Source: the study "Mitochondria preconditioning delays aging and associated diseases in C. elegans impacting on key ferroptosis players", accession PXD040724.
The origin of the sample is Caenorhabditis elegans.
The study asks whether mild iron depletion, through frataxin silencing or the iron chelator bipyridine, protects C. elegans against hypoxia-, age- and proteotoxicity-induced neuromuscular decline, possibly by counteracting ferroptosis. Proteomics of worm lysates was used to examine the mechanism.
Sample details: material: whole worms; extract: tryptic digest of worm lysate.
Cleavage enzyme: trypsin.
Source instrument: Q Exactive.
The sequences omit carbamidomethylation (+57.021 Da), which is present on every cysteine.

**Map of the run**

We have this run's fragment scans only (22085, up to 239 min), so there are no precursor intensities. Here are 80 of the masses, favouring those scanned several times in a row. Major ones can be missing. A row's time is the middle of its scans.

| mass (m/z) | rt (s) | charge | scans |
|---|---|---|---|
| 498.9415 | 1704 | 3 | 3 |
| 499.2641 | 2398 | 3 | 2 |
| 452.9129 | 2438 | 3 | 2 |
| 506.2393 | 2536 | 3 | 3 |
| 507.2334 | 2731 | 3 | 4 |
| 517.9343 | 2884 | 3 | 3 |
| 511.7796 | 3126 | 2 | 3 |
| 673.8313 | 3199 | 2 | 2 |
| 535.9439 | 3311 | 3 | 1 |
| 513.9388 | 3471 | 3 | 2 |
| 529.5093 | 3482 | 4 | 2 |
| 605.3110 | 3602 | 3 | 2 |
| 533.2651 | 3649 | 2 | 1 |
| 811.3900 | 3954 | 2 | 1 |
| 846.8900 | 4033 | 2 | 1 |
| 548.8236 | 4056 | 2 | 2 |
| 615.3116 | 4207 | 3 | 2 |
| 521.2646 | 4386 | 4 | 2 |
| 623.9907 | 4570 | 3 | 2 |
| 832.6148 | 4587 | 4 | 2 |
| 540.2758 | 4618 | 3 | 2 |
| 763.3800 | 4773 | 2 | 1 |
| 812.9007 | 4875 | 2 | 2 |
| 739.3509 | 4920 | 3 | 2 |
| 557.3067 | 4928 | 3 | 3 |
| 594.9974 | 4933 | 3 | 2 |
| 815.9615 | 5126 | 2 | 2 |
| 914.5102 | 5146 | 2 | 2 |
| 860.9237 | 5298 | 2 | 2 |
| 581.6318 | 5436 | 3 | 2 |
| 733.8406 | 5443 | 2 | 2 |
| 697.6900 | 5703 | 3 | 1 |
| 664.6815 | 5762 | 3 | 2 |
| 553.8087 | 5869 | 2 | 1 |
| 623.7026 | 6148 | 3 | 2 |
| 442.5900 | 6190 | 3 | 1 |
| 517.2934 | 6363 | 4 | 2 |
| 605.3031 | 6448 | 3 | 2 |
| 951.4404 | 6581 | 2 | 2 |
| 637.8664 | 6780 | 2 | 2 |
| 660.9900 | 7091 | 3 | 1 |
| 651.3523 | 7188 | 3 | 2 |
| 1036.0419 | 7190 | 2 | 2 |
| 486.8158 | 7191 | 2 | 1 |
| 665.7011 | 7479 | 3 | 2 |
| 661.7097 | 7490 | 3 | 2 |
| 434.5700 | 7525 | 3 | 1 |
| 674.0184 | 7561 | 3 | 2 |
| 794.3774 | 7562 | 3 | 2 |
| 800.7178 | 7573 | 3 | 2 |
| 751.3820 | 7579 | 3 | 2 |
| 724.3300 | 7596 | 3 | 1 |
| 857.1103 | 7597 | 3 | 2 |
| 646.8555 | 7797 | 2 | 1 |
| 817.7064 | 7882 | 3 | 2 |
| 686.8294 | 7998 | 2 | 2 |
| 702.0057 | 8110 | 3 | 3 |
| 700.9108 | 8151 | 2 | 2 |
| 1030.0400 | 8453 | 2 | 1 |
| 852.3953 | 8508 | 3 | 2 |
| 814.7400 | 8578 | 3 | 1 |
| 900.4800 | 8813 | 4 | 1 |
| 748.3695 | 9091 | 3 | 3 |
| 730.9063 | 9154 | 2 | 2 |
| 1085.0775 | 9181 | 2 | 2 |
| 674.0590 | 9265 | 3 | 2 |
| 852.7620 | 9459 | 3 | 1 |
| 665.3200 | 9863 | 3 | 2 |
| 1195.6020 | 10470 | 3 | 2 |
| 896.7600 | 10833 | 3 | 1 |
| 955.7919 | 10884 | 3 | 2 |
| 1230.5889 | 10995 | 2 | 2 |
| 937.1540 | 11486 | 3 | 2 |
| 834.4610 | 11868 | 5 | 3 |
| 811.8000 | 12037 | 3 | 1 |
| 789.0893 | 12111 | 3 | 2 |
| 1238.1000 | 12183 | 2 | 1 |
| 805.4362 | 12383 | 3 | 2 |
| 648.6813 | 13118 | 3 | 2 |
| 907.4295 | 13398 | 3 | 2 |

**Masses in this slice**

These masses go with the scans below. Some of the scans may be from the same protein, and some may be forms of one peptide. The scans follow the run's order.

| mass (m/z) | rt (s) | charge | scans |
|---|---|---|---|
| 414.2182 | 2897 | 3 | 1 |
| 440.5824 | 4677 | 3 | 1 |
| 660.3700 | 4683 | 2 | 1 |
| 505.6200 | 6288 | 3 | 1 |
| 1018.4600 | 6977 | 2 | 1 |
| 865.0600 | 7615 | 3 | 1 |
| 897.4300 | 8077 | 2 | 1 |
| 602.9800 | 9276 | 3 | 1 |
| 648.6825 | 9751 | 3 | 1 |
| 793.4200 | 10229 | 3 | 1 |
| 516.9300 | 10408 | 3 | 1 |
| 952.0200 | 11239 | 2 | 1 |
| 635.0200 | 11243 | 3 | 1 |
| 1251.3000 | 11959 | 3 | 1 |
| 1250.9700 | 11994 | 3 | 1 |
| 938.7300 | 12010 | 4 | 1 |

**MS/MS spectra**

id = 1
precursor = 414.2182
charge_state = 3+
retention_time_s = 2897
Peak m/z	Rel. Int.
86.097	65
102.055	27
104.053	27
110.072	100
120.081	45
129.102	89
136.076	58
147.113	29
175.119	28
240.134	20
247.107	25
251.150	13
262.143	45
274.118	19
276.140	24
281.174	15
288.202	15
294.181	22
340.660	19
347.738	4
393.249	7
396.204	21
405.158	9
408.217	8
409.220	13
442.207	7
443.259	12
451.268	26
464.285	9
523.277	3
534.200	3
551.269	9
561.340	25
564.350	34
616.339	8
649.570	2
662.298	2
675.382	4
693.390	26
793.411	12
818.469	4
Leading candidate: QYMEKPAVFK - secure
Source protein: UBC core domain-containing protein (ubc-20, Q9TZ69)
Matched peaks:
Imm-E	102.055
Imm-M	104.053
Imm-F	120.081
y(1)-H2O+	129.102
Imm-Y	136.076
y(1)+	147.113
b(2)-H2O+	274.118
y(5)++	281.174
y(2)+	294.181
b(5)++	340.660
y(3)+	393.249
b(3)-H2O+	405.158
precursor-H2O+++	408.217
y(4)+	464.285
b(4)-H2O+	534.200
y(5)+	561.340
b(5)-H2O+	662.298
y(7)+	818.469

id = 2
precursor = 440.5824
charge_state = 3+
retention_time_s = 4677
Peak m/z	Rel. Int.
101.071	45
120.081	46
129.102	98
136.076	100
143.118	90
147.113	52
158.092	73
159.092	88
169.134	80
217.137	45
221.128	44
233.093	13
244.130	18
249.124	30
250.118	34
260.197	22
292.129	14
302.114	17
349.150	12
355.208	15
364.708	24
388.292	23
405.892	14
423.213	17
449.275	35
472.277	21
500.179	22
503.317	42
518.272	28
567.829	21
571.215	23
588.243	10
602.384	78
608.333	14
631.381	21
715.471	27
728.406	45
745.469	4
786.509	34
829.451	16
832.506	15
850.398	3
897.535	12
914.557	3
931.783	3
Leading candidate: NAGYQALVDKLK - secure
Source protein: UBC core domain-containing protein (ubc-20, Q9TZ69)
Matched peaks:
Imm-Q	101.071
y(1)-H2O+	129.102
Imm-Y	136.076
y(1)+	147.113
a(2)+	158.092
y(2)+	260.197
int(AGY)	292.129
int(GYQ)	349.150
y(3)+	388.292
y(8)-NH3++	449.275
y(4)+	503.317
y(10)++	567.829
b(6)-NH3+	588.243
y(5)+	602.384
y(6)+	715.471
y(7)+	786.509
y(8)-NH3+	897.535
y(8)+	914.557
Probable second peptide in the scan: LMTFTPIYHAK (3+, m/z 441.24): y(3)+ 355.208, y(4)+ 518.272, y(6)+ 728.406, y(7)+ 829.451

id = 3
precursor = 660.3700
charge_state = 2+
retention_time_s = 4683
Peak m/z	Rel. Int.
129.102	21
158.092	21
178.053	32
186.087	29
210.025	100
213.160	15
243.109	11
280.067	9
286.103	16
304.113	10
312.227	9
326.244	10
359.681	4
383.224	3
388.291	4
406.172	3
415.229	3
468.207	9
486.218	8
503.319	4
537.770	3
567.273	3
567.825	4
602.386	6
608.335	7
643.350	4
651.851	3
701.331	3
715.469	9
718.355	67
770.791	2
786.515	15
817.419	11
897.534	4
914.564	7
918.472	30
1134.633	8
Same neutral mass as scan 2, at another charge and at about the same time. The peaks in common include that scan's y(3)+, y(4)+, y(5)+, y(6)+, y(7)+, y(8)+ and y(10)++.
Leading candidate: NAGYQALVDKLK - secure
Source protein: UBC core domain-containing protein (ubc-20, Q9TZ69)
Matched peaks:
y(1)-H2O+	129.102
a(2)+	158.092
b(2)+	186.087
int(LV)	213.160
b(3)+	243.109
y(3)+	388.291
b(4)+	406.172
y(4)+	503.319
y(10)++	567.825
y(5)+	602.386
precursor-NH3++	651.851
b(7)-NH3+	701.331
y(6)+	715.469
b(7)+	718.355
y(7)+	786.515
b(8)+	817.419
y(8)-NH3+	897.534
y(8)+	914.564

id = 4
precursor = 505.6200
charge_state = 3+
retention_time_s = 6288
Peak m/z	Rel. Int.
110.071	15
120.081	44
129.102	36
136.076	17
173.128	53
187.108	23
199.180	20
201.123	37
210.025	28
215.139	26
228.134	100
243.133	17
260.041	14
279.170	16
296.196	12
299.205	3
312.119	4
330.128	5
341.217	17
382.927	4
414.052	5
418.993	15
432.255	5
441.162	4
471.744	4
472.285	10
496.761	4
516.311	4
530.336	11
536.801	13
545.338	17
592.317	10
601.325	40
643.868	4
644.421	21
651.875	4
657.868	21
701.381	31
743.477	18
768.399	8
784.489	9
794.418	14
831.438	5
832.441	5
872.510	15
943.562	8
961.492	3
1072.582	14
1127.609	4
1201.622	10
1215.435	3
Leading candidate: LSIEEAEVVLREK - secure
Source protein: Probable prefoldin subunit 3 (pfd-3, O18054)
Matched peaks:
y(1)-H2O+	129.102
a(2)+	173.128
b(2)+	201.123
int(IE-CO)	215.139
int(IE)	243.133
b(3)-H2O+	296.196
int(EEA-H2O)	312.119
int(EEA)	330.128
y(3)+	432.255
y(8)++	472.285
y(9)++	536.801
y(4)+	545.338
y(10)-H2O++	592.317
y(10)++	601.325
y(5)+	644.421
y(11)++	657.868
y(12)++	701.381
y(6)+	743.477
y(7)+	872.510
y(8)+	943.562
y(9)+	1072.582
y(10)+	1201.622

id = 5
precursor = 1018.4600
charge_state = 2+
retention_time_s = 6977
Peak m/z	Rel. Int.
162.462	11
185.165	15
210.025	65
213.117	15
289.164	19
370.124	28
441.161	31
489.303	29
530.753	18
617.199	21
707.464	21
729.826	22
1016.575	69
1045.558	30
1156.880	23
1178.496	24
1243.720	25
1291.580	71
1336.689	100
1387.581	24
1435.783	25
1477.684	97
Leading candidate: EEEAVSVLSCNNWDINR selected as M+1 - probable
Source protein: UBC core domain-containing protein (ubc-20, Q9TZ69)
Matched peaks:
y(2)+	289.164
b(3)-H2O+	370.124
b(4)-H2O+	441.161
y(9)+	1178.496
y(10)+	1291.580
y(12)+	1477.684

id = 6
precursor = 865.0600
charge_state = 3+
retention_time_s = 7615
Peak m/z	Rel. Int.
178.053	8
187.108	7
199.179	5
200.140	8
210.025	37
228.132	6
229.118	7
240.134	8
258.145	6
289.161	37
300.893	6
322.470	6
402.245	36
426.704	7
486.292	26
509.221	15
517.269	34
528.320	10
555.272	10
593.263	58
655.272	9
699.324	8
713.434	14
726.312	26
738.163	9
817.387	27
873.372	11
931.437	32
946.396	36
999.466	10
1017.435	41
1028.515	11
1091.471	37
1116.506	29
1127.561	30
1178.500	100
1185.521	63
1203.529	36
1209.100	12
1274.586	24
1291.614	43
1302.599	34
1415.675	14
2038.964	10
Leading candidate: DMGVREEEAVSVLSCNNWDINR - secure
Source protein: UBC core domain-containing protein (ubc-20, Q9TZ69)
Matched peaks:
int(VS)	187.108
int(IN-CO)	200.140
int(IN)	228.132
int(DI)	229.118
int(AVS-H2O)	240.134
int(AVS)	258.145
y(2)+	289.161
y(3)+	402.245
b(9)++	509.221
y(4)+	517.269
b(11)-H2O++	593.263
y(6)+	817.387
y(7)+	931.437
b(8)+	946.396
b(9)+	1017.435
y(8)+	1091.471
b(10)+	1116.506
y(9)+	1178.500
b(11)-H2O+	1185.521
b(11)+	1203.529
b(12)+	1302.599
b(13)+	1415.675

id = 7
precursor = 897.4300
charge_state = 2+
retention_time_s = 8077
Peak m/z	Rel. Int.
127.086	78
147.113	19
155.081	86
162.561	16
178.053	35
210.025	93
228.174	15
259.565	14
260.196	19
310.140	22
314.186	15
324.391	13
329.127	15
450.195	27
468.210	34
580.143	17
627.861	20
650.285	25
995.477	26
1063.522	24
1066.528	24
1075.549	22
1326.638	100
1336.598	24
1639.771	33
Leading candidate: GPPDTPYAGGMFDLDIK - probable
Source protein: UBC core domain-containing protein (ubc-20, Q9TZ69)
Matched peaks:
a(2)+	127.086
y(1)+	147.113
b(2)+	155.081
y(2)+	260.196
int(PPD)	310.140
b(5)-H2O+	450.195
b(5)+	468.210
y(9)+	995.477
y(10)+	1066.528
y(12)+	1326.638
y(15)+	1639.771

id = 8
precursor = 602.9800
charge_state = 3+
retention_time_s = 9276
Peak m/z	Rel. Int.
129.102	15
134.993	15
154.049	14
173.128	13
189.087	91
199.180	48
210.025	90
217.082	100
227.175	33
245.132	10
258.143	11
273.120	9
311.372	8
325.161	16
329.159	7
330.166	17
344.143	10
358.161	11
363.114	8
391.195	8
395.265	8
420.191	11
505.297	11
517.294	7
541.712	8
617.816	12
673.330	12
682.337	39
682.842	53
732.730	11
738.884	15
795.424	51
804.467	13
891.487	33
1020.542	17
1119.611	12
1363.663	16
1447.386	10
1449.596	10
Leading candidate: SELIEDVESWLTKEK selected as M+1 - secure
Source protein: Probable prefoldin subunit 3 (pfd-3, O18054)
Matched peaks:
y(1)-H2O+	129.102
a(2)+	189.087
int(LI-CO)	199.180
b(2)+	217.082
int(LI)	227.175
y(2)-H2O+	258.143
b(3)+	330.166
int(EDV)	344.143
int(IED)	358.161
y(4)+	505.297
y(10)++	617.816
y(11)-H2O++	673.330
y(11)++	682.337
y(11)++ isotope	682.842
y(12)++	738.884
y(13)++	795.424
y(6)+	804.467
y(7)+	891.487
y(8)+	1020.542
y(9)+	1119.611
y(11)+	1363.663

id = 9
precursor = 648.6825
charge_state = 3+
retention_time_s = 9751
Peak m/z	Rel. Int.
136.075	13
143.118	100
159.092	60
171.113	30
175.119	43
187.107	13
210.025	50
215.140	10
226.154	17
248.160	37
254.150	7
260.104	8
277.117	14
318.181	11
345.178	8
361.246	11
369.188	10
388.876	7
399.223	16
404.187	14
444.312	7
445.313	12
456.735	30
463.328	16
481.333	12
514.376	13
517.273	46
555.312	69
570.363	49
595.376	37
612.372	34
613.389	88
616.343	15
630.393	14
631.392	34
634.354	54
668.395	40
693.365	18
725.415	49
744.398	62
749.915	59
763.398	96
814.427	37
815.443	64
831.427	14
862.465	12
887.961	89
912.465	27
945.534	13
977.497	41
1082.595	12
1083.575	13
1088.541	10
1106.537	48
Leading candidate: GIPKSELIEDVESWLTK - secure
Source protein: Probable prefoldin subunit 3 (pfd-3, O18054)
Matched peaks:
a(2)+	143.118
Imm-W	159.092
b(2)+	171.113
y(2)+	248.160
int(KSE)	345.178
y(3)+	361.246
int(PKSEL)	555.312
y(5)-H2O+	616.343
y(5)+	634.354
int(PKSELI)	668.395
b(7)+	725.415
y(6)+	763.398
y(7)+	862.465
y(8)+	977.497
y(9)+	1106.537

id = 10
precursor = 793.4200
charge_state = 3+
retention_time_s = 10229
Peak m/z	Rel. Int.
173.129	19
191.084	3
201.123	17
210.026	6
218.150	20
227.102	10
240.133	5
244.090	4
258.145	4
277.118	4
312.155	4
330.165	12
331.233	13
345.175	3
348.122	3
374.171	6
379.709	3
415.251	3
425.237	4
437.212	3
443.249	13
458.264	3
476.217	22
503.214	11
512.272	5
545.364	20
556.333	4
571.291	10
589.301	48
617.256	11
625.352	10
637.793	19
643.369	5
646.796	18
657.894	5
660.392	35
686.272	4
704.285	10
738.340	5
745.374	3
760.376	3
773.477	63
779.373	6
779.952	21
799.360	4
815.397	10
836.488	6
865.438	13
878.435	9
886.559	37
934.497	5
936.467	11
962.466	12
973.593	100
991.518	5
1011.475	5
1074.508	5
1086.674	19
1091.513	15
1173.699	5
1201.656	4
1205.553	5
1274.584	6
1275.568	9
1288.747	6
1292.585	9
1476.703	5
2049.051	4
Leading candidate: MSEKIPEFENSLSIIDTLIAK - secure
Source protein: Probable prefoldin subunit 3 (pfd-3, O18054)
Matched peaks:
a(2)+	191.084
y(2)-NH3+	201.123
y(2)+	218.150
int(PE)	227.102
int(EK-H2O)	240.133
int(EN)	244.090
int(EK)	258.145
int(EF)	277.118
int(IDT-H2O)	312.155
int(IDT)	330.165
y(3)+	331.233
int(SEK)	345.175
b(3)+	348.122
int(PEF)	374.171
int(IIDT)	443.249
int(SEKI)	458.264
b(4)+	476.217
int(PEFE)	503.214
y(5)+	545.364
b(5)-H2O+	571.291
b(5)+	589.301
int(PEFEN)	617.256
b(11)-H2O++	637.793
y(6)-NH3+	643.369
b(11)++	646.796
y(6)+	660.392
int(PEFENS)	704.285
b(13)-NH3++	738.340
y(7)+	773.477
b(7)+	815.397
y(8)+	886.559
b(8)+	962.466
y(9)+	973.593
y(10)+	1086.674
b(9)+	1091.513
y(11)+	1173.699
b(10)+	1205.553
b(11)-H2O+	1274.584
b(11)-NH3+	1275.568
b(11)+	1292.585

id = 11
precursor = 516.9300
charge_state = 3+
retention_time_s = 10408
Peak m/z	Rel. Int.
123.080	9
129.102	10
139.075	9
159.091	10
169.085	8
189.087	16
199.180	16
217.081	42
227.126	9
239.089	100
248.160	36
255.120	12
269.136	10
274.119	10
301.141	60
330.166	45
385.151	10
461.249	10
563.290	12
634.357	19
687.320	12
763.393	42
Compared with scan 9, this peptide measures about 395.26 Da lighter. The peaks in common include that scan's y(2)+, y(5)+ and y(6)+. Shifted by that mass: that scan's b(7)+ to 330.166 (b(3)+ here).
Leading candidate: SELIEDVESWLTK - secure
Source protein: Probable prefoldin subunit 3 (pfd-3, O18054)
Matched peaks:
y(1)-H2O+	129.102
Imm-W	159.091
a(2)+	189.087
b(2)+	217.081
y(2)+	248.160
int(SW)	274.119
b(3)+	330.166
y(5)+	634.357
b(6)+	687.320
y(6)+	763.393

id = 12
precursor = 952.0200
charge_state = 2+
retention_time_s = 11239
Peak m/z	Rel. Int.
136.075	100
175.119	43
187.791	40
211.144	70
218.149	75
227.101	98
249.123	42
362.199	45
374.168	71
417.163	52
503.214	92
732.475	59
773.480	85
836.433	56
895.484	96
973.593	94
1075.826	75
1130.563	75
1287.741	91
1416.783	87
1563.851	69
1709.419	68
Relative to scan 10, this peptide measures about 475.21 Da lighter. Recurring here: scan 10's y(2)+, y(7)+ and y(9)+.
Leading candidate: IPEFENSLSIIDTLIAK - secure
Source protein: Probable prefoldin subunit 3 (pfd-3, O18054)
Matched peaks:
b(2)+	211.144
y(2)+	218.149
int(PE)	227.101
int(PEF)	374.168
int(PEFE)	503.214
y(7)+	773.480
y(16)++	895.484
y(9)+	973.593
b(10)+	1130.563
y(12)+	1287.741
y(13)+	1416.783
y(14)+	1563.851

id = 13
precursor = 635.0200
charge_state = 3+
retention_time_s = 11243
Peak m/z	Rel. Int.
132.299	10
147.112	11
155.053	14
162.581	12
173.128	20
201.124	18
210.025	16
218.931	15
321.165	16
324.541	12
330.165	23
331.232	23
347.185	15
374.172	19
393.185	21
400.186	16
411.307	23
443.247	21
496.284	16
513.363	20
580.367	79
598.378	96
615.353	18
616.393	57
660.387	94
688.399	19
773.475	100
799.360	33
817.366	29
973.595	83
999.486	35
Against scan 10, the neutral mass is about 475.20 Da lighter. The peaks in common include that scan's y(3)+, y(6)+, y(7)+ and y(9)+. Moved by the same mass: scan 10's b(11)+ to 817.366 (b(7)+ here).
Leading candidate: IPEFENSLSIIDTLIAK - probable
Source protein: Probable prefoldin subunit 3 (pfd-3, O18054)
Matched peaks:
y(1)+	147.112
y(2)-NH3+	201.124
int(IDT)	330.165
y(3)+	331.232
int(PEF)	374.172
int(IIDT)	443.247
y(6)+	660.387
y(7)+	773.475
b(7)-H2O+	799.360
b(7)+	817.366
y(9)+	973.595
b(9)-H2O+	999.486

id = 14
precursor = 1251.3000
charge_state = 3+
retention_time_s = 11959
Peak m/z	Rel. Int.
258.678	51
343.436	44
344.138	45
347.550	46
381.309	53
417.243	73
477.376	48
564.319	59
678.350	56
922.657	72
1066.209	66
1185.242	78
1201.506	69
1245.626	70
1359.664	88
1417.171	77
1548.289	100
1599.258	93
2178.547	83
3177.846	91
Leading candidate: VVDELTNELSYIKDQITTTEVNMSHIVNFGVNK selected as M+1 - outside chance / VVDELTN(+0.98)ELSYIKDQITTTEVNMSHIVNFGVNK - outside chance
The extra dalton could be deamidation or an isotope peak.
Source protein: Probable prefoldin subunit 3 (pfd-3, O18054), if the peptide is right
Matched peaks for the leading candidate:
y(4)+	417.243
y(5)+	564.319
y(6)+	678.350
y(11)+	1245.626
y(12)+	1359.664

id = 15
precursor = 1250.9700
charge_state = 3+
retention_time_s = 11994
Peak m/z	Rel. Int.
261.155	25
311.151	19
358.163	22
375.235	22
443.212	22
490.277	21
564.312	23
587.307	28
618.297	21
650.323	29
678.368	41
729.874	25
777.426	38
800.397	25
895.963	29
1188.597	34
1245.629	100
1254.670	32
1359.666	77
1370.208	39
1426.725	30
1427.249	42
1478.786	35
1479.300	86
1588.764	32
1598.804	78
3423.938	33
Leading candidate: VVDELTNELSYIKDQITTTEVNMSHIVNFGVNK - probable
Source protein: Probable prefoldin subunit 3 (pfd-3, O18054)
Matched peaks:
y(2)+	261.155
b(4)+	443.212
y(5)+	564.312
y(6)+	678.368
y(13)++	729.874
y(7)+	777.426
y(11)+	1245.629
y(12)+	1359.666

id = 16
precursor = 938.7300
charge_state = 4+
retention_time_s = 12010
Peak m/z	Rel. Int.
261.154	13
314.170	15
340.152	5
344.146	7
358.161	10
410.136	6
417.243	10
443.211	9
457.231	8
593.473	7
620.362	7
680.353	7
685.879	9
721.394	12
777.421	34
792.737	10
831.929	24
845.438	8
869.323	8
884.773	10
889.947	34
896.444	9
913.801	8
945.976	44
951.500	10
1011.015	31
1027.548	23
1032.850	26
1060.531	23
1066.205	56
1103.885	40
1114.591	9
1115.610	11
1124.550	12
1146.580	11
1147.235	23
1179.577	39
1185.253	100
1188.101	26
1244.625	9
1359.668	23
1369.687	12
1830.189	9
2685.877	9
Leading candidate: VVDELTNELSYIKDQITTTEVNMSHIVNFGVNK selected as M+1 - favoured / VVDELTN(+0.98)ELSYIKDQITTTEVNMSHIVNFGVNK - outside chance
The extra dalton could be deamidation or an isotope peak.
Source protein: Probable prefoldin subunit 3 (pfd-3, O18054)
Matched peaks for the leading candidate:
y(2)+	261.154
b(3)+	314.170
int(VDE)	344.146
int(DEL)	358.161
y(4)+	417.243
b(4)+	443.211
y(12)++	680.353
y(7)+	777.421
y(17)++	945.976
y(9)+	1027.548
y(10)+	1114.591
y(30)+++	1146.580
y(21)-NH3++	1179.577
y(21)++	1188.101
y(22)++	1244.625
y(12)+	1359.668
y(24)++	1369.687

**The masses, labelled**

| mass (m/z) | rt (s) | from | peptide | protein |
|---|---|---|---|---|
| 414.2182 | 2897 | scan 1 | QYMEKPAVFK | ubc-20 |
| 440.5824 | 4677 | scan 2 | NAGYQALVDKLK | ubc-20 |
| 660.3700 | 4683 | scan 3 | NAGYQALVDKLK | ubc-20 |
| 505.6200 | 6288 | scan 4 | LSIEEAEVVLREK | pfd-3 |
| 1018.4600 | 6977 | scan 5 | EEEAVSVLSCNNWDINR selected as M+1 | ubc-20 |
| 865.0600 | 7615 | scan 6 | DMGVREEEAVSVLSCNNWDINR | ubc-20 |
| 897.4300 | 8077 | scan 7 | GPPDTPYAGGMFDLDIK | ubc-20 |
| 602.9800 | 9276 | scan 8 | SELIEDVESWLTKEK selected as M+1 | pfd-3 |
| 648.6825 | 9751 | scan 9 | GIPKSELIEDVESWLTK | pfd-3 |
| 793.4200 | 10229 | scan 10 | MSEKIPEFENSLSIIDTLIAK | pfd-3 |
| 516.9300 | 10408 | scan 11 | SELIEDVESWLTK | pfd-3 |
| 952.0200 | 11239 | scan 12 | IPEFENSLSIIDTLIAK | pfd-3 |
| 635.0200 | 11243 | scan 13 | IPEFENSLSIIDTLIAK | pfd-3 |
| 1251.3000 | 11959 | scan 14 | VVDELTNELSYIKDQITTTEVNMSHIVNFGVNK selected as M+1 (only a guess) | pfd-3, if the peptide is right |
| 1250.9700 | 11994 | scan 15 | VVDELTNELSYIKDQITTTEVNMSHIVNFGVNK | pfd-3 |
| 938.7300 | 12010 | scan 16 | VVDELTNELSYIKDQITTTEVNMSHIVNFGVNK selected as M+1 (uncertain) | pfd-3 |

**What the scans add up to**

- Scans 1, 2, 3, 5, 6 and 7: 5 peptides of UBC core domain-containing protein (ubc-20, Q9TZ69). These scans cover residues 45-61, 133-142 and 159-192 of its 199 residues.
- Scans 4, 8, 9, 10, 11, 12, 13, 15 and 16: 7 peptides of Probable prefoldin subunit 3 (pfd-3, O18054). These scans cover residues 12-43, 61-81 and 141-173 of its 185 residues. Scan 14 may belong here too.